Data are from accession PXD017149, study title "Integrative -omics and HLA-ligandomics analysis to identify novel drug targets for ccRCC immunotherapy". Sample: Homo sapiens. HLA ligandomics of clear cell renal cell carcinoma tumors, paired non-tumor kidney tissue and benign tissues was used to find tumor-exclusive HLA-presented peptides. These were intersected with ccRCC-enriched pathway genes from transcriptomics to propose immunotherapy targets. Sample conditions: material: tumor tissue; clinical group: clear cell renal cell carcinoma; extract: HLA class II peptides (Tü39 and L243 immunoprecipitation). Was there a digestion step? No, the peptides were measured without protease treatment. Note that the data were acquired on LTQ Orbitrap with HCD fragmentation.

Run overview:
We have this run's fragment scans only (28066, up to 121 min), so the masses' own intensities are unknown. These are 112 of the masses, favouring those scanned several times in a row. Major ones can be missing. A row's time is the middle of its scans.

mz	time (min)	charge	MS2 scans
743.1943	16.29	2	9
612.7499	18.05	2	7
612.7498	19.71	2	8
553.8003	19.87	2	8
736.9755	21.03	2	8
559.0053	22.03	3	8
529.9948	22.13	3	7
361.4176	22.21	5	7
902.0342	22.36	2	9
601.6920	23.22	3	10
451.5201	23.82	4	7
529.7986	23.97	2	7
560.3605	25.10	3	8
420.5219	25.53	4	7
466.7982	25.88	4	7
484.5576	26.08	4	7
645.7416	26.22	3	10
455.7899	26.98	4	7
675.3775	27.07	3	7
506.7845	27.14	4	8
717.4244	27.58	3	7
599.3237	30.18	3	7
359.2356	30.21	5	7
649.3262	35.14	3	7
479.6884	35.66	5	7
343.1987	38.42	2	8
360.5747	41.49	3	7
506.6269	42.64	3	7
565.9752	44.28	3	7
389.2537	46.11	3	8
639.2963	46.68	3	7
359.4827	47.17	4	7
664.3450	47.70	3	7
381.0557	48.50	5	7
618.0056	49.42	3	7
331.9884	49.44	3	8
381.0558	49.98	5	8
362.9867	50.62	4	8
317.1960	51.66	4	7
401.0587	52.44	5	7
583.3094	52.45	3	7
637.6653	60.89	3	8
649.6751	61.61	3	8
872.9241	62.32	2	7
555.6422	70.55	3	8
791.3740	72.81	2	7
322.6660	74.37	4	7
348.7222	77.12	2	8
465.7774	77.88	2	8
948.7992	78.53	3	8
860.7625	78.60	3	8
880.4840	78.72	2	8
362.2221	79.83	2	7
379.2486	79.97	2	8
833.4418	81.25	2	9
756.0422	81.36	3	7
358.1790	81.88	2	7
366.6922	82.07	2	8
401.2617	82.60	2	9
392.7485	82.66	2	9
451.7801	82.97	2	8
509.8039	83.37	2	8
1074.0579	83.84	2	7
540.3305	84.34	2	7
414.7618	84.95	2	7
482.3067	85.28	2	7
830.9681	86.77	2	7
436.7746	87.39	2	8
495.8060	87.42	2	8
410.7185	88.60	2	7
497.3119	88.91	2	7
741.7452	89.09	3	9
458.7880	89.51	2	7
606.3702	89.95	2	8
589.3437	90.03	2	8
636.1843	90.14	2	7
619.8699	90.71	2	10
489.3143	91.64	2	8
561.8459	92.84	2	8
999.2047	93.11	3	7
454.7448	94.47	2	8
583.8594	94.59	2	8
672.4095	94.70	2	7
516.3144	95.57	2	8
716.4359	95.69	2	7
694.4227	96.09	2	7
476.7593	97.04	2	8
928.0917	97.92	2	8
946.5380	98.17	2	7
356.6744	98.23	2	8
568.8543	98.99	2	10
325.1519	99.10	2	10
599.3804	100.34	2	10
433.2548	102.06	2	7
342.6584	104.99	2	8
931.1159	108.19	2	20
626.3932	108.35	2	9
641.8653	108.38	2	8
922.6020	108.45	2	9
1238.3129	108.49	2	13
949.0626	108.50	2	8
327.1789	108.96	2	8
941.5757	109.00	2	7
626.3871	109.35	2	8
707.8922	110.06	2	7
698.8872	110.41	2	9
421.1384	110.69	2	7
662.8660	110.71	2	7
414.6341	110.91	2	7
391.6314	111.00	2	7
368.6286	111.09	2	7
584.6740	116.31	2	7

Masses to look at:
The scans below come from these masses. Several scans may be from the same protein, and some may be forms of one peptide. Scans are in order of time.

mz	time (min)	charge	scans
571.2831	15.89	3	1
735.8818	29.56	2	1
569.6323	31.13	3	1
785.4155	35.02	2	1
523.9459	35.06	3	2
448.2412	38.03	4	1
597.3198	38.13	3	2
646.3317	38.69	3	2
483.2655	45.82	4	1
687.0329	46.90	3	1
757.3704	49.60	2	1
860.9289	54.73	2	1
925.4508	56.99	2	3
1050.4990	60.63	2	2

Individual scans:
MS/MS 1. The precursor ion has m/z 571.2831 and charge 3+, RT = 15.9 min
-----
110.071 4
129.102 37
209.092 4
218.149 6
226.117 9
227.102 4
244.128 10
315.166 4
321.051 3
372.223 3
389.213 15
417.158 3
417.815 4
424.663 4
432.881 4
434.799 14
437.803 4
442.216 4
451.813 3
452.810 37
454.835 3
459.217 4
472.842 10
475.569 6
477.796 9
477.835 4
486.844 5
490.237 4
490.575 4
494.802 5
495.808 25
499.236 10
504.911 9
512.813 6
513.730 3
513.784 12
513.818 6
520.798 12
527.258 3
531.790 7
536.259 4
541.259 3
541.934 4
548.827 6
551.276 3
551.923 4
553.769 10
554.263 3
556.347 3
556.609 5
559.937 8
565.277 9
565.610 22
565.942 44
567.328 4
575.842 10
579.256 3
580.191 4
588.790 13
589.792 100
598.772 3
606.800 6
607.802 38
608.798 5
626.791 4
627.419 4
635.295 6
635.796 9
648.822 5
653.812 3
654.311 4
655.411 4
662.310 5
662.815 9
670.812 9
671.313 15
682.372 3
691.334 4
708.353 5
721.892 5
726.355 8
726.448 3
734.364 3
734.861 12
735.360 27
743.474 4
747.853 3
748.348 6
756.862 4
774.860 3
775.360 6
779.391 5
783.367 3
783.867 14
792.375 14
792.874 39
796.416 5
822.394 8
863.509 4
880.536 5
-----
Identified fragments: p-NH3^3+ iso1 (565.942), p-NH3^3+ (565.610), y15^2+ (792.375), y15-NH3^2+ (783.867), y14^2+ (734.861), b2 (244.128), b2-H2O (226.117), p-H2O^3+ (565.277), y14-NH3^2+ (726.355), b13^2+ (691.334), b2-NH3 (227.102), b5 (556.347), b3 (372.223), y15-H2O^2+ (783.367)
Interpretation: KDKALQSM(+15.99)ASMSSAQI, 50%; KDKALQSMASM(+15.99)SSAQI, 30%
Localization is not certain.

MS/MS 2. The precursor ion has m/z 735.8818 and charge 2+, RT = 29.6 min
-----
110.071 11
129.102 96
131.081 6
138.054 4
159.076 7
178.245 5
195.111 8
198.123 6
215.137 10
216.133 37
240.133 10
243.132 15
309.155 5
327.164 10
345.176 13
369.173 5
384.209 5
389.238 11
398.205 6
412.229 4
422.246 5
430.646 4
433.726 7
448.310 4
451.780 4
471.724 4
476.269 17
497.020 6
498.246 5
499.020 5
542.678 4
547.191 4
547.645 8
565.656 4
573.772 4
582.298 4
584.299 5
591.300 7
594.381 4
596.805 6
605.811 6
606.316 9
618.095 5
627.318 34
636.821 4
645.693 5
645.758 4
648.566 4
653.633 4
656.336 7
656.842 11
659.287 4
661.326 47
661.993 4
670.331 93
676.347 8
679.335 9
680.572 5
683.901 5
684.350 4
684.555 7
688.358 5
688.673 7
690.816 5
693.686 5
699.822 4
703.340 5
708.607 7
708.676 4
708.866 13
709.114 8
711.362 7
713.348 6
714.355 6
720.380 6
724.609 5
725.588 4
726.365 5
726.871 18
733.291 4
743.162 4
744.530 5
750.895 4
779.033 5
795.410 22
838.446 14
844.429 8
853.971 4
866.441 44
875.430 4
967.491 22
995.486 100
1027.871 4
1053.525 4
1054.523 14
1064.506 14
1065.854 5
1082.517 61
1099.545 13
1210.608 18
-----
Identified fragments: b11 (995.486), b14^2+ (670.331), b12 (1082.517), b14-H2O^2+ (661.326), b10 (866.441), internal SK (216.133), b7 (627.318), a11 (967.491), b9 (795.410), b13 (1210.608), p-H2O^2+ (726.871), y4 (476.269), y2-H2O (243.132), a12 (1054.523), a10 (838.446), b12-H2O (1064.506), internal ESK (345.176), y3 (389.238), y13^2+ (656.842), internal APA (240.133), internal ESK-H2O (327.164), y8 (844.429), y6 (676.347), b2 (159.076), b10^2+ (433.726), internal SK-H2O (198.123), b13-H2O^2+ (596.805), b13^2+ (605.811), a2 (131.081), b9^2+ (398.205), internal PAAE (369.173), b11^2+ (498.246), internal PAAESK (584.299), b4 (412.229)
Interpretation: SAPRSGAPAAESKEI, 99%

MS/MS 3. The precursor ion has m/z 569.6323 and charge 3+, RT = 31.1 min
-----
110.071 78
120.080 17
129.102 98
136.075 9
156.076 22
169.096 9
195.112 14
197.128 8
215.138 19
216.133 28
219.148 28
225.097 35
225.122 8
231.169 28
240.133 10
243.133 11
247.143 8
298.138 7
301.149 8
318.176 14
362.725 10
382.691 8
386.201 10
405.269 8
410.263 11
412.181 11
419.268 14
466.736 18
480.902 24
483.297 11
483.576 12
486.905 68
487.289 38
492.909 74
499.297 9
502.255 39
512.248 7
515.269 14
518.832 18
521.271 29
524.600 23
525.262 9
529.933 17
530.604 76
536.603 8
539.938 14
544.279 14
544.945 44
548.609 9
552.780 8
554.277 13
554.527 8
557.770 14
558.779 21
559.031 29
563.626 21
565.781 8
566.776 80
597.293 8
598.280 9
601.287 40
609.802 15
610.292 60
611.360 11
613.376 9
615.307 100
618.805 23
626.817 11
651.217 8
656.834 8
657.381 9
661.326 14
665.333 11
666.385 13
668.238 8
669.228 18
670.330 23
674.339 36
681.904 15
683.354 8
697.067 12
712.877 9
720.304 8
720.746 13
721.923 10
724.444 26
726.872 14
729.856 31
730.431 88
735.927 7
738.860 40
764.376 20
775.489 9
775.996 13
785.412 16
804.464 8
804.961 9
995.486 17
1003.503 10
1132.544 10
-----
Identified fragments: b12^2+ (566.776), imm H (110.071), b13^2+ (610.292), b15^2+ (738.860), b13-H2O^2+ (601.287), b11^2+ (502.255), b14^2+ (674.339), b2 (225.097), b15-H2O^2+ (729.856), y2 (231.169), p-H2O^3+ (563.626), b8 (764.376), b10^2+ (466.736), y16^2+ (785.412), b12-H2O^2+ (557.770), b14-H2O^2+ (665.333), b12 (1132.544), b11 (1003.503), internal APA (240.133), b8^2+ (382.691)
Interpretation: HSAPRSGAPAAESKEIV, 99%

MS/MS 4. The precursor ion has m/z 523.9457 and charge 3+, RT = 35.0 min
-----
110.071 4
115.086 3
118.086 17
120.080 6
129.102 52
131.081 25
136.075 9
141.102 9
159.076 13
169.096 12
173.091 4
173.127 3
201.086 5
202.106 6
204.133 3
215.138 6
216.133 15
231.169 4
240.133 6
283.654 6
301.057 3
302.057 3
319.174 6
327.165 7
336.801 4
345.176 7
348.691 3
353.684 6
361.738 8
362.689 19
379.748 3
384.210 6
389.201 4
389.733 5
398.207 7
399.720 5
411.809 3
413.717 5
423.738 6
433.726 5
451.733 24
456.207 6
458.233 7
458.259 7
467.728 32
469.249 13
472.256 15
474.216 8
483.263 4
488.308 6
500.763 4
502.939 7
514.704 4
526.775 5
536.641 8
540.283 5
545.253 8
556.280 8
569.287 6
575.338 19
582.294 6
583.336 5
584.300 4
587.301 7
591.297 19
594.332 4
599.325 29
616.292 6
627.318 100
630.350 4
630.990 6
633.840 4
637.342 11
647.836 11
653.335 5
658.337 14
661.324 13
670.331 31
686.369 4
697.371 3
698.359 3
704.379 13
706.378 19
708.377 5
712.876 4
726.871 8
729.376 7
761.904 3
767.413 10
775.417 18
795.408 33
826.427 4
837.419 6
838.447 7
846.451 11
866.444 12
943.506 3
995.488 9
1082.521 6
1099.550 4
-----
Against scan 2, the neutral mass is about 99.07 Da heavier. Recurring here: scan 2's b7, b9, b9^2+, b10, b10^2+, b11, b12 and b14^2+. Shifted by that mass, divided by the ion's charge: that scan's y3 to 488.308 (y4 here), y4 to 575.338 (y5 here), y6 to 775.417 (y7 here), y8 to 943.506 (y9 here), y13^2+ to 706.378 (y14^2+ here).
Identified fragments: b7 (627.318), b9 (795.408), b14^2+ (670.331), a7 (599.325), a2 (131.081), b8^2+ (362.689), y5 (575.338), y14^2+ (706.378), y7 (775.417), y1 (118.086), internal SK (216.133), y9^2+ (472.256), internal PRSGA (469.249), y6 (704.379), b2 (159.076), b14-H2O^2+ (661.324), internal AP (169.096), b10 (866.444), y8 (846.451), a9 (767.413), internal AP-CO (141.102), b11 (995.488), b6 (556.280), b15^2+ (726.871), internal ESKE (474.216), internal ESK (345.176), b9^2+ (398.207), internal SKEI (458.259), a10 (838.447), internal ESK-H2O (327.165), internal APA (240.133), b12 (1082.521), internal PAAES (456.207), b8-H2O^2+ (353.684), y4 (488.308), b10^2+ (433.726), internal AE (201.086), internal AE-CO (173.091), y2 (231.169), y6-H2O (686.369), internal PAAESK (584.300), b9-H2O^2+ (389.201), y9 (943.506), y14-H2O^2+ (697.371)
Interpretation: SAPRSGAPAAESKEIV, 99%

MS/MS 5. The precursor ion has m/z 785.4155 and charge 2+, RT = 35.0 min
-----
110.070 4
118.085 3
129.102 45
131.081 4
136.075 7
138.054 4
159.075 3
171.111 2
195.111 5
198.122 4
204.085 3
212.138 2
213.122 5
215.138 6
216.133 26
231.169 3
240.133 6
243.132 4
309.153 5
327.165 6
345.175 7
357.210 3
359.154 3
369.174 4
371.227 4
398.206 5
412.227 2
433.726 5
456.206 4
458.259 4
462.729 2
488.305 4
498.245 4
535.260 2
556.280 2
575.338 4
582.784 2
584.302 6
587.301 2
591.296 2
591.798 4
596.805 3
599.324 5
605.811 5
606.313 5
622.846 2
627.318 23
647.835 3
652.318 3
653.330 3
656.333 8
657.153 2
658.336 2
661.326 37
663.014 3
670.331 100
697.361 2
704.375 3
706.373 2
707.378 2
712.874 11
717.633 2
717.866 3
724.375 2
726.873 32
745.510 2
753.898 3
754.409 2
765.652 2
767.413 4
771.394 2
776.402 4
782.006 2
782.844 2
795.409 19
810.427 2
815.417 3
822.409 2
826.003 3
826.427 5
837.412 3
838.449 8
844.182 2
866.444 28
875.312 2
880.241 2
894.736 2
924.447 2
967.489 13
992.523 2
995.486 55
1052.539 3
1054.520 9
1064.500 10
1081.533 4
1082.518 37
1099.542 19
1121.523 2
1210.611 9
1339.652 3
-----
Same neutral mass as scan 4, in a different charge state and at about the same time. Recurring here: that scan's b14^2+, b15^2+, y1, y2, y4, y5, y6 and y14^2+.
Identified fragments: b14^2+ (670.331), b11 (995.486), b14-H2O^2+ (661.326), b12 (1082.518), b15^2+ (726.873), b10 (866.444), internal SK (216.133), b7 (627.318), b9 (795.409), a11 (967.489), b12-H2O (1064.500), b13 (1210.611), a12 (1054.520), a10 (838.449), internal ESK (345.175), internal EI-CO (215.138), internal ESK-H2O (327.165), internal PAAESK (584.302), internal APA (240.133), b10^2+ (433.726), b13^2+ iso1 (606.313), b13^2+ (605.811), a7 (599.324), b9^2+ (398.206), internal EI (243.132), p-H2O^2+ (776.402), internal SKEI (458.259), a9 (767.413), y4 (488.305), b11^2+ (498.245), internal SK-H2O (198.122), internal PAAES (456.206), y5 (575.338), internal KEI (371.227), internal PAAE (369.174), a2 (131.081), b2 (159.075), y2 (231.169), b14 (1339.652), b13-H2O^2+ (596.805), b15-H2O^2+ (717.866), y6 (704.375), internal AAES (359.154), y1 (118.085), b4 (412.227), y14^2+ (706.373), b6 (556.280), b8 (724.375)
Interpretation: SAPRSGAPAAESKEIV, 99%

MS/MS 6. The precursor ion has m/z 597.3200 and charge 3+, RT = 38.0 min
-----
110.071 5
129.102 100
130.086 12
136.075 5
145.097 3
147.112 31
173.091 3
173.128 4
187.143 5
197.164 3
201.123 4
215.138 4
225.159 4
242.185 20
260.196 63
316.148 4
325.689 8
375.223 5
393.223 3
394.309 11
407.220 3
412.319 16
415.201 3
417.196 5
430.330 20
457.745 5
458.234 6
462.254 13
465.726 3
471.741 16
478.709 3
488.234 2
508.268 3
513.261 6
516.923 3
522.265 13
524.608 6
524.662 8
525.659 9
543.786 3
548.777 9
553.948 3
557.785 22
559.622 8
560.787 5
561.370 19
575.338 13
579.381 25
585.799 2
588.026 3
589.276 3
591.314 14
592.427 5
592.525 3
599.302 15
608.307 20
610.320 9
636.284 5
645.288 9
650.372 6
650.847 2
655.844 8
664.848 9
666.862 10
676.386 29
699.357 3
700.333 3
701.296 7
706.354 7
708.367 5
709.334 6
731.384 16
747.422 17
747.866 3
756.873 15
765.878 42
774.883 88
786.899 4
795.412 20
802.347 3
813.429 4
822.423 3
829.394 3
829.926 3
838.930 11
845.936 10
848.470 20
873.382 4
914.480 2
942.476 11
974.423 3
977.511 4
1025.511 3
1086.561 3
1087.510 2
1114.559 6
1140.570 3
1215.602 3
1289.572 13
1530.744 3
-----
Identified fragments: y1-H2O (129.102), y13^2+ (774.883), y2 (260.196), b13^2+ (765.878), y1 (147.112), y6 (676.386), b9^2+ (557.785), b10^2+ (608.307), y8 (848.470), b2 (242.185), y7 (747.422), b7^2+ (471.741), b10-H2O^2+ (599.302), b13-H2O^2+ (756.873), p-H2O^3+ (591.314), y4 (462.254), y5 (575.338), b8^2+ (522.265), y1-NH3 (130.086), y14^2+ (838.930), b7 (942.476), b11^2+ (664.848), b9-H2O^2+ (548.777), y14^3+ (559.622), b11-H2O^2+ (655.844), b5^2+ (325.689), y12^2+ (706.354), b9 (1114.559), b5 (650.372), b8-H2O^2+ (513.261), internal TL-CO (187.143), y3 (375.223), imm Y (136.075), imm H (110.071), b12^2+ (708.367), internal TLSD (417.196), internal LS (201.123), internal LSD (316.148), internal TL (215.138), b2-NH3 (225.159), internal LS-CO (173.128), y9 (977.511), b6 (813.429), y13^3+ (516.923), internal TA (173.091), b8-H2O (1025.511), b12-H2O^2+ (699.357), y10 (1140.570), b10 (1215.602), b13 (1530.744), b14^2+ (822.423), y14-H2O^2+ (829.926), a9 (1086.561), b6^2+ (407.220), internal TA-CO (145.097), a7 (914.480)
Interpretation: LKHRDYETATLSDIK, 99%

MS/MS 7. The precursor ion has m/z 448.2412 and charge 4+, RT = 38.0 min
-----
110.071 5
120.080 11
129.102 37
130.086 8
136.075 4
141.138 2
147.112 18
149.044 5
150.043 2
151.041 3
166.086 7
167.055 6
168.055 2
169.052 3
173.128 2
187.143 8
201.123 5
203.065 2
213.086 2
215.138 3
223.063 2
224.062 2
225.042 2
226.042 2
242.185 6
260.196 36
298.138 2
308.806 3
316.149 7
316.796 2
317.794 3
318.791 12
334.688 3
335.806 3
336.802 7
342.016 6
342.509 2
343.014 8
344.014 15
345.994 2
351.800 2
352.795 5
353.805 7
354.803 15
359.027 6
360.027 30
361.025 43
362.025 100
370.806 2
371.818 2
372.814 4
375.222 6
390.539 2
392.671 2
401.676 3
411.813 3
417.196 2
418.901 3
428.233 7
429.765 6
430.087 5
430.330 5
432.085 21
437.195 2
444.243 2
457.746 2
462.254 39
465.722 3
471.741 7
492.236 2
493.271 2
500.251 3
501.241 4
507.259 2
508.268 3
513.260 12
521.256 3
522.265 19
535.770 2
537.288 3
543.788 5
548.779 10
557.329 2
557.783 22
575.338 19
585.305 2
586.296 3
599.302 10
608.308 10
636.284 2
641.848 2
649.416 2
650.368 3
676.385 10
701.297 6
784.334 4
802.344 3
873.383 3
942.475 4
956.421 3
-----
The same neutral mass as scan 6, in a different charge state and at about the same time. Recurring here: that scan's b9^2+, b10^2+, y1, y2, y3, y4, y5 and y6.
Identified fragments: y4 (462.254), y1-H2O (129.102), y2 (260.196), b9^2+ (557.783), b8^2+ (522.265), y5 (575.338), y1 (147.112), b8-H2O^2+ (513.260), b10-H2O^2+ (599.302), y6 (676.385), b10^2+ (608.308), b9-H2O^2+ (548.779), y1-NH3 (130.086), b7^2+ (471.741), internal LSD (316.149), b2 (242.185), y3 (375.222), imm H (110.071), imm Y (136.075), b7 (942.475), internal KHRD (537.288), b5 (650.368), internal TLSD (417.196), internal LSD-H2O (298.138), y4-H2O (444.243), y5-H2O (557.329)
Interpretation: LKHRDYETATLSDIK, 99%

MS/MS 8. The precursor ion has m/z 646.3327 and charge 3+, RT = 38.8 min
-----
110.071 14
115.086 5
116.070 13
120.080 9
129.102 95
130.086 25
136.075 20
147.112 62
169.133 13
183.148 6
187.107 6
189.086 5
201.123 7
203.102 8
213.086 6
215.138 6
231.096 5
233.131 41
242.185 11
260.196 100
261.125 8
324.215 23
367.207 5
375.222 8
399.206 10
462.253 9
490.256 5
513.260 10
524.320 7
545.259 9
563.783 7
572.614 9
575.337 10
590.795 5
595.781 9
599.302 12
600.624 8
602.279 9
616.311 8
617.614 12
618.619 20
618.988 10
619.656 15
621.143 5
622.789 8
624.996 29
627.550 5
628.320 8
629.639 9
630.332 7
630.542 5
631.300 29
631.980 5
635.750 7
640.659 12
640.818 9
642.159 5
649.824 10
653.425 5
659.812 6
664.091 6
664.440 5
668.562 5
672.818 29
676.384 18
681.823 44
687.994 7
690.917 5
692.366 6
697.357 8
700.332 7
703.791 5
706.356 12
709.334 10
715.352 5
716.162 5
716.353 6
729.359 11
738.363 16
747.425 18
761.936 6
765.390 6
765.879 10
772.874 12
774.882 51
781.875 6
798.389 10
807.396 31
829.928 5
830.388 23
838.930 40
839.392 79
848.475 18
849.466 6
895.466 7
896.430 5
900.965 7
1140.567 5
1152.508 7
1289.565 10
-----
Against scan 6, this peptide measures about 147.04 Da heavier. Shared peaks include that scan's y5, y6, y7, y8, y10, y12^2+, y13^2+ and y14^2+. Moved by the same mass, divided by the ion's charge: that scan's b5^2+ to 399.206 (b6^2+ here), b7^2+ to 545.259 (b8^2+ here), b8^2+ to 595.781 (b9^2+ here), b9^2+ to 631.300 (b10^2+ here), b10^2+ to 681.823 (b11^2+ here).
Identified fragments: y2 (260.196), y1-H2O (129.102), b14^2+ (839.392), y1 (147.112), y13^2+ (774.882), b11^2+ (681.823), a2 (233.131), y14^2+ (838.930), p-CH4SO^3+ (624.996), b11-H2O^2+ (672.818), b10^2+ (631.300), y1-NH3 (130.086), b14-H2O^2+ (830.388), imm Y (136.075), y6 (676.384), y8 (848.475), y7 (747.425), b12^2+ (738.363), imm H (110.071), p-NH3^3+ (640.659), b13-H2O^2+ (772.874), y12^2+ (706.356), y2-H2O (242.185), b12-H2O^2+ (729.359), y13-H2O^2+ (765.879), y5 (575.337), b6^2+ (399.206), y4 (462.253), b9^2+ (595.781), b8^2+ (545.259), y3 (375.222), b2 (261.125), b10-NH3^2+ (622.789), internal ET-CO (203.102), internal LS (201.123), y15^2+ (895.466), b13^2+ (781.875), internal ET-H2O (213.086), internal TL (215.138), y10 (1140.567), y14-H2O^2+ (829.928), internal ET (231.096)
Interpretation: M(+15.99)LKHRDYETATLSDIK, 99%

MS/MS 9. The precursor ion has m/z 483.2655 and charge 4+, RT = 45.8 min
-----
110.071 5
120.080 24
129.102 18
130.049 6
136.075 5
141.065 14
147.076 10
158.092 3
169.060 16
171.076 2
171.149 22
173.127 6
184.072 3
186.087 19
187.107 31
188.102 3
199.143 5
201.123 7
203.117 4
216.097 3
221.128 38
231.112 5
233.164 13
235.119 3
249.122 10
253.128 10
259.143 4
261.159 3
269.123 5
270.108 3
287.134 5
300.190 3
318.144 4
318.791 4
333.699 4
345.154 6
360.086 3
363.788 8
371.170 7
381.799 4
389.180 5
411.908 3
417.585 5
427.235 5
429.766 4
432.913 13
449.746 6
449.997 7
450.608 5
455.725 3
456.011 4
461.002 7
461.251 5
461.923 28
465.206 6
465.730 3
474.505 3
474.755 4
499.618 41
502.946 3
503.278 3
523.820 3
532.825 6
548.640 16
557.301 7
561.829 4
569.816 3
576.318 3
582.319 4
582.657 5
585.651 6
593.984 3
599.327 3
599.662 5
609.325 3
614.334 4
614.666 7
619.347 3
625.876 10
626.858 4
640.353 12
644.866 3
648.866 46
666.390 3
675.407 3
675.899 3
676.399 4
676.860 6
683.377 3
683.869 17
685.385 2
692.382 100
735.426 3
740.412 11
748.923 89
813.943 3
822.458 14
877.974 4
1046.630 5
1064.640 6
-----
Identified fragments: y11^2+ (692.382), y12^2+ (748.923), y10^2+ (648.866), y12^3+ (499.618), internal TF-CO (221.128), y11^3+ (461.923), imm F (120.080), b2 (186.087), y11-NH3^2+ (683.869), y13^3+ (548.640), b2-NH3 (169.060), y13^2+ (822.458), internal FI-CO (233.164), y10^3+ (432.913), y10-NH3^2+ (640.353), y12-NH3^2+ (740.412), internal TF (249.122), y1 (147.076), internal IS (201.123), y1-NH3 (130.049), internal IS-CO (173.127), y14^3+ iso1 (582.657), b3-H2O (269.123), internal TF-H2O (231.112), b3 (287.134), y14^3+ (582.319), internal FI (261.159), b3-NH3 (270.108), a2 (158.092), y11-H2O^2+ (683.377), y13-NH3^2+ (813.943), internal NT (216.097), internal NT-CO (188.102)
Interpretation: ANTFISPQQRWRAKVQ, 90%

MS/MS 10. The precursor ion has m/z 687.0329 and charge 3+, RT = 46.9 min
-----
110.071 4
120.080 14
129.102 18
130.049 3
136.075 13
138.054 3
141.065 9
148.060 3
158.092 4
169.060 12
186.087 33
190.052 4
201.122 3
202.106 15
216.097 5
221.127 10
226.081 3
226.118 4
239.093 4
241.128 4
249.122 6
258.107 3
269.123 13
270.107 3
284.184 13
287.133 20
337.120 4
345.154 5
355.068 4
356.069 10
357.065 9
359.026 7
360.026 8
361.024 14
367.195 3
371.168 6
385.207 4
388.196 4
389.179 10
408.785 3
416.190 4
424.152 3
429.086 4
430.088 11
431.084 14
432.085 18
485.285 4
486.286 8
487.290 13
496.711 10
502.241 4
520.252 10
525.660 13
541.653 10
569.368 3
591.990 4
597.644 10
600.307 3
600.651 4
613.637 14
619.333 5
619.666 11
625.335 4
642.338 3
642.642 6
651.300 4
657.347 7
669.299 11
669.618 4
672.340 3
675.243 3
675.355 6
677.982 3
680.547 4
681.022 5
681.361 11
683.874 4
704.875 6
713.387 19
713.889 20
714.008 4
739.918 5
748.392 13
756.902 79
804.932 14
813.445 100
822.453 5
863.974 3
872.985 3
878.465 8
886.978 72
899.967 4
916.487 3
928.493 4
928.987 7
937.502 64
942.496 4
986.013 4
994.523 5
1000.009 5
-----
Against scan 9, the neutral mass is about 129.04 Da heavier. Recurring here: that scan's b2 and b3. Shifted by that mass, divided by the ion's charge: scan 9's y10^2+ to 713.387 (y11^2+ here), y11^2+ to 756.902 (y12^2+ here), y12^2+ to 813.445 (y13^2+ here), y13^2+ to 886.978 (y14^2+ here), y14^3+ to 625.335 (y15^3+ here).
Identified fragments: y13^2+ (813.445), y12^2+ (756.902), y14^2+ (886.978), y15^2+ (937.502), b2 (186.087), y11^2+ iso1 (713.889), b3 (287.133), y11^2+ (713.387), imm F (120.080), y13-NH3^2+ (804.932), b3-H2O (269.123), y12-NH3^2+ (748.392), b2-NH3 (169.060), p-H2O^3+ iso1 (681.361), internal TF-CO (221.127), y14-NH3^2+ (878.465), y15-NH3^2+ (928.987), y11-NH3^2+ (704.875), internal TF (249.122), p-H2O^3+ (681.022), internal NT (216.097), y16^2+ (994.523), internal PQ (226.118), y16-NH3^2+ (986.013), y15^3+ (625.335), y15-H2O^2+ (928.493), a2 (158.092), b4-H2O (416.190), internal IS (201.122), y1-H2O (130.049), y1 (148.060), b3-NH3 (270.107), y2-H2O (258.107)
Interpretation: ANTFISPQQRWRAKVQE, 99%

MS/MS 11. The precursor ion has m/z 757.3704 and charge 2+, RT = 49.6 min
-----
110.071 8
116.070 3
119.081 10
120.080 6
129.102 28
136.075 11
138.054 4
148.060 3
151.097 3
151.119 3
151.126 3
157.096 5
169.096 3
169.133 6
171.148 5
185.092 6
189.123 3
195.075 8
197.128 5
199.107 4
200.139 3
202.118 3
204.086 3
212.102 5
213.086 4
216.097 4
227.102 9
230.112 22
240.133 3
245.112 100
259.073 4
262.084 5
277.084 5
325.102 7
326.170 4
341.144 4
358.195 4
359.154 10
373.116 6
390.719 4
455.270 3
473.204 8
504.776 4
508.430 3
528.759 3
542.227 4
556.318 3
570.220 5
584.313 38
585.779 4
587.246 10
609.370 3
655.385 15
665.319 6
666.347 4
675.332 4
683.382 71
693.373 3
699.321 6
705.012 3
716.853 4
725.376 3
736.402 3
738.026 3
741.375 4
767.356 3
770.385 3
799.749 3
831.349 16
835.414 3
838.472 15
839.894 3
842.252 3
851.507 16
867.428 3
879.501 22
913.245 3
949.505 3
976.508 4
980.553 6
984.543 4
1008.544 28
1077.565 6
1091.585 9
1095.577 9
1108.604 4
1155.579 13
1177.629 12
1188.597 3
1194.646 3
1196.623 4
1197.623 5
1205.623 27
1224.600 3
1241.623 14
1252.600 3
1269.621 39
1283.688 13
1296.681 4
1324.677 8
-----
Identified fragments: y2 (245.112), b6 (683.382), b11 (1269.621), b5 (584.313), b9 (1008.544), b11-CH4SO (1205.623), b8 (879.501), y7 (831.349), a8 (851.507), a6 (655.385), a11 (1241.623), b10 (1155.579), y3 (359.154), internal PVEM(+15.99)N (587.246), y2-H2O (227.102), b10-CH4SO (1091.585), internal PVEM(+15.99) (473.204), internal VP-CO (169.133), a9 (980.553), internal M(+15.99)N (262.084), internal VP (197.128), internal NP (212.102), internal EM(+15.99) (277.084), internal EVP (326.170), internal EM(+15.99)-H2O (259.073), b9^2+ (504.776), b12-NH3^2+ (675.332), y3-H2O (341.144), b7^2+ (390.719), y7-CH4SO (767.356), a5 (556.318), b11-NH3 (1252.600), y1 (148.060), b4 (455.270)
Interpretation: GQRLEVPVEM(+15.99)NPE, 99%

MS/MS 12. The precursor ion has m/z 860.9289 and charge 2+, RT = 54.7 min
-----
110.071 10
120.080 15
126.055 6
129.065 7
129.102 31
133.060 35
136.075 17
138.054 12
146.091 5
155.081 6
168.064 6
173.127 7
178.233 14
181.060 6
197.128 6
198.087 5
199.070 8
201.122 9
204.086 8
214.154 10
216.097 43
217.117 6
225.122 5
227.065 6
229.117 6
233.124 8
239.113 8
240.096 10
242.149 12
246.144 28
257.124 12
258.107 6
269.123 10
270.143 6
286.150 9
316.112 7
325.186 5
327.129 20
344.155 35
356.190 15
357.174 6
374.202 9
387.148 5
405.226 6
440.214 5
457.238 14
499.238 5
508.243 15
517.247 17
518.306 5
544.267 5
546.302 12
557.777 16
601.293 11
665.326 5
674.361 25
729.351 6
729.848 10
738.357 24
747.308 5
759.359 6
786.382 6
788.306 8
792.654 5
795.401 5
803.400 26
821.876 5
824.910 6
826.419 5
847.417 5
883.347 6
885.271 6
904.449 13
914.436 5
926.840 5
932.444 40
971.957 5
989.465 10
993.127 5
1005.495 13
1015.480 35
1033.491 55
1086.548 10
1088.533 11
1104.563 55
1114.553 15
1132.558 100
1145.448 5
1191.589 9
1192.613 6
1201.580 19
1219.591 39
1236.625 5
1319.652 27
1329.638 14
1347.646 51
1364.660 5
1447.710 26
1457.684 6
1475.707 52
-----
Identified fragments: b9 (1132.558), a9 (1104.563), b8 (1033.491), b12 (1475.707), b11 (1347.646), internal SQ (216.097), b7 (932.444), b10 (1219.591), b8-H2O (1015.480), internal SQQ (344.155), y1 (133.060), y2 (246.144), a11 (1319.652), b6 (803.400), a12 (1447.710), b5 (674.361), b12^2+ (738.357), b10-H2O (1201.580), b8^2+ (517.247), b9-H2O^2+ (557.777), imm F (120.080), b8-H2O^2+ (508.243), y3-H2O (356.190), b9-H2O (1114.553), internal SQQI (457.238), b11-H2O (1329.638), a7 (904.449), a8 (1005.495), b4 (546.302), internal LQ (242.149), internal QQ (257.124), b10-H2O^2+ (601.293), internal QE-H2O (240.096), b2-NH3 (269.123), internal LQ-CO (214.154), b12-NH3^2+ (729.848), a10 (1191.589), y3 (374.202), internal TV (201.122), b2 (286.150), internal TV-CO (173.127), y2-NH3 (229.117), b6-NH3 (786.382), internal QE (258.107), a3 (405.226), y3-NH3 (357.174), b12-H2O (1457.684), b12-H2O^2+ (729.351), internal SQ-H2O (198.087), a4 (518.306), b7-H2O (914.436), b11-H2O^2+ (665.326), internal QEE (387.148)
Interpretation: ERFLQEETVSQQIN, 99%

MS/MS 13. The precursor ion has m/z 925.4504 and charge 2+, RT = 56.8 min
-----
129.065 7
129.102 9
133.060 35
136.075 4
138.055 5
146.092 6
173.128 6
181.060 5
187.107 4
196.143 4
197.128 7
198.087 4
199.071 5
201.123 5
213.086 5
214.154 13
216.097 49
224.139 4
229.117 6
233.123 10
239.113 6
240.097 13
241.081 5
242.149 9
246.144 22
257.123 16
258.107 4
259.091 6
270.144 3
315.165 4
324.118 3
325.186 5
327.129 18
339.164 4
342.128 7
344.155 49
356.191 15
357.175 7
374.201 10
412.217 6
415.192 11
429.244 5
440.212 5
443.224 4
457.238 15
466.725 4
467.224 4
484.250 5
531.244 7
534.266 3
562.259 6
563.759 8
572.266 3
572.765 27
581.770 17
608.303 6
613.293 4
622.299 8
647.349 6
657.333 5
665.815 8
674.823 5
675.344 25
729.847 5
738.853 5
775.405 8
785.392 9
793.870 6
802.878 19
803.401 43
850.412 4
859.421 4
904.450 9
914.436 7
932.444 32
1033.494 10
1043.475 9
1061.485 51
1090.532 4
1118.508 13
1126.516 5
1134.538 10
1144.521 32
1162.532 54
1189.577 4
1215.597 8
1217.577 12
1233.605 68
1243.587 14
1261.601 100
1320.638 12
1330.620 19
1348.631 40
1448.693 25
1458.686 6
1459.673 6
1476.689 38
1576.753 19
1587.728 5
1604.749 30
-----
Relative to scan 12, the neutral mass is about 129.04 Da heavier. Recurring here: that scan's y1, y2 and y3. Shifted by that mass: scan 12's b2 to 415.192 (b3 here), b4 to 675.344 (b5 here), b5 to 803.401 (b6 here), b6 to 932.444 (b7 here), b7 to 1061.485 (b8 here).
Identified fragments: b10 (1261.601), a10 (1233.605), b9 (1162.532), b8 (1061.485), internal SQ (216.097), internal SQQ (344.155), b6 (803.401), b11 (1348.631), b12 (1476.689), y1 (133.060), b7 (932.444), b9-H2O (1144.521), b13 (1604.749), b9-H2O^2+ (572.765), a12 (1448.693), b5 (675.344), y2 (246.144), b13^2+ (802.878), a13 (1576.753), b11-H2O (1330.620), b9^2+ (581.770), internal QQ (257.123), y3-H2O (356.191), internal SQQI (457.238), b10-H2O (1243.587), internal LQ-CO (214.154), internal QE-H2O (240.097), a11 (1320.638), b3 (415.192), a9 (1134.538), a8 (1033.494), y3 (374.201), b8-H2O (1043.475), b6-H2O (785.392), internal LQ (242.149), a7 (904.450), a6 (775.405), b10-H2O^2+ (622.299), b11-H2O^2+ (665.815), b8^2+ (531.244), y3-NH3 (357.175), b7-H2O (914.436), b12-NH3 (1459.673), a5 (647.349), internal TV-CO (173.128), b2 (259.091), b12-H2O (1458.686), b13-H2O^2+ (793.870), b4 (562.259), y2-NH3 (229.117), b12-H2O^2+ (729.847), internal TV (201.123), y4-H2O (484.250), b11^2+ (674.823), b12^2+ (738.853), b5-H2O (657.333), b2-H2O (241.081), b13-NH3 (1587.728), internal SQ-H2O (198.087), internal VSQQ (443.224), b7^2+ iso1 (467.224), internal VSQ (315.165), internal VS (187.107), b14^2+ (859.421), b14-H2O^2+ (850.412), b7^2+ (466.725), internal QE (258.107), a4 (534.266), y5-NH3 (572.266)
Interpretation: EERFLQEETVSQQIN, 99%

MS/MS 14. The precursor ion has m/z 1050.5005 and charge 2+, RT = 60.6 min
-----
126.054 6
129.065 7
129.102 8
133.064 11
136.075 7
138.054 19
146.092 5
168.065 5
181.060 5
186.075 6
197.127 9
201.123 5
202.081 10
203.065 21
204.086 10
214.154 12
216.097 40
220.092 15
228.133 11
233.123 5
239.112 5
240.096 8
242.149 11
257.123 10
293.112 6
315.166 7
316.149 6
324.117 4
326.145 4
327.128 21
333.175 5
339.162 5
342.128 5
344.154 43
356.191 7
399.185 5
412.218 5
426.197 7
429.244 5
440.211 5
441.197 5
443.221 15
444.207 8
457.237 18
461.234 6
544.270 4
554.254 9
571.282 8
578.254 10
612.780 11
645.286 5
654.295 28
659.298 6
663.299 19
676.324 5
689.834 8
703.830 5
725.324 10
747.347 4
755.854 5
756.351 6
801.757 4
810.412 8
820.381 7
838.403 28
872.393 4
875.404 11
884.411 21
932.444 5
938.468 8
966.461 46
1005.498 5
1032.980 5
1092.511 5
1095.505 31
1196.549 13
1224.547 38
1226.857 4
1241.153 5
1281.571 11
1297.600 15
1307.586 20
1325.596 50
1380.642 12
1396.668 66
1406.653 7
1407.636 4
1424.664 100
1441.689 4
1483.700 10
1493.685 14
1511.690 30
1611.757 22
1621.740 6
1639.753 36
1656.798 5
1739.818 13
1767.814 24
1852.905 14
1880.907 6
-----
Identified fragments: b11 (1424.664), a11 (1396.668), b10 (1325.596), b7 (966.461), internal SQQ (344.154), internal SQ (216.097), b9 (1224.547), b13 (1639.753), b8 (1095.505), b12 (1511.690), b10-H2O^2+ (654.295), b6 (838.403), b14 (1767.814), a13 (1611.757), b14^2+ (884.411), y2-NH3 (203.065), b10-H2O (1307.586), b10^2+ (663.299), internal SQQI (457.237), y2 (220.092), a10 (1297.600), y4-H2O (443.221), a15 (1852.905), b12-H2O (1493.685), a14 (1739.818), a9 (1196.549), internal LQ-CO (214.154), internal LQ (242.149), b14-H2O^2+ (875.404), internal IN (228.133), b9^2+ (612.780), a12 (1483.700), y2-H2O (202.081), b5 (725.324), internal QQ (257.123), b4 (578.254), a6 (810.412), a7 (938.468), y5-H2O (571.282), y4-NH3 (444.207), internal QIN (356.191), imm Y (136.075), y3-H2O (315.166), b13^2+ (820.381), b11-H2O (1406.653), y4 (461.234), b12^2+ (756.351), b15 (1880.907), b13-H2O (1621.740), y3-NH3 (316.149), y6-NH3 (659.298), b2 (293.112), b15-NH3^2+ (932.444), y3 (333.175), internal TV (201.123), b11-H2O^2+ (703.830), y6 (676.324), b12-H2O^2+ (747.347), b11-NH3 (1407.636), internal SQQ-H2O (326.145)
Interpretation: YEERFLQEETVSQQINS, 99%

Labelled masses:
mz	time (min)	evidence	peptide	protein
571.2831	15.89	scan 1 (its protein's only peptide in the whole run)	KDKALQSM(+15.99)ASMSSAQI (site uncertain)	TEAD3 (rests on one peptide)
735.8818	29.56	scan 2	SAPRSGAPAAESKEI	PHPT1
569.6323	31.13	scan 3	HSAPRSGAPAAESKEIV	PHPT1
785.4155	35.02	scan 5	SAPRSGAPAAESKEIV	PHPT1
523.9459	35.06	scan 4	SAPRSGAPAAESKEIV	PHPT1
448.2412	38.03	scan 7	LKHRDYETATLSDIK	ACTN4
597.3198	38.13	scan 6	LKHRDYETATLSDIK	ACTN4
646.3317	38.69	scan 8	M(+15.99)LKHRDYETATLSDIK	ACTN4
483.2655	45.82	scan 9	ANTFISPQQRWRAKVQ	MGP
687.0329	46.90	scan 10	ANTFISPQQRWRAKVQE	MGP
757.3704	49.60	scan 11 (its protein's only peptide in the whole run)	GQRLEVPVEM(+15.99)NPE	BCAM (rests on one peptide)
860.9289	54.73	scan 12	ERFLQEETVSQQIN	OLFML2B
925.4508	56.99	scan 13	EERFLQEETVSQQIN	OLFML2B
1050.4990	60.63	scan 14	YEERFLQEETVSQQINS	OLFML2B

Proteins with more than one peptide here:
- Scans 2, 3, 4 and 5: 3 peptides of 14 kDa phosphohistidine phosphatase (PHPT1, Q9NRX4). These scans cover residues 28-44 of its 125 residues.
- Scans 6, 7 and 8: 2 peptides of Alpha-actinin-4 (ACTN4, O43707). These scans cover residues 435-450 of its 911 residues.
- Scans 9 and 10: 2 peptides of Matrix Gla protein (MGP, P08493). These scans cover residues 40-56 of its 103 residues.
- Scans 12, 13 and 14: 3 peptides of Olfactomedin-like protein 2B (OLFML2B, Q68BL8). These scans cover residues 242-258 of its 750 residues.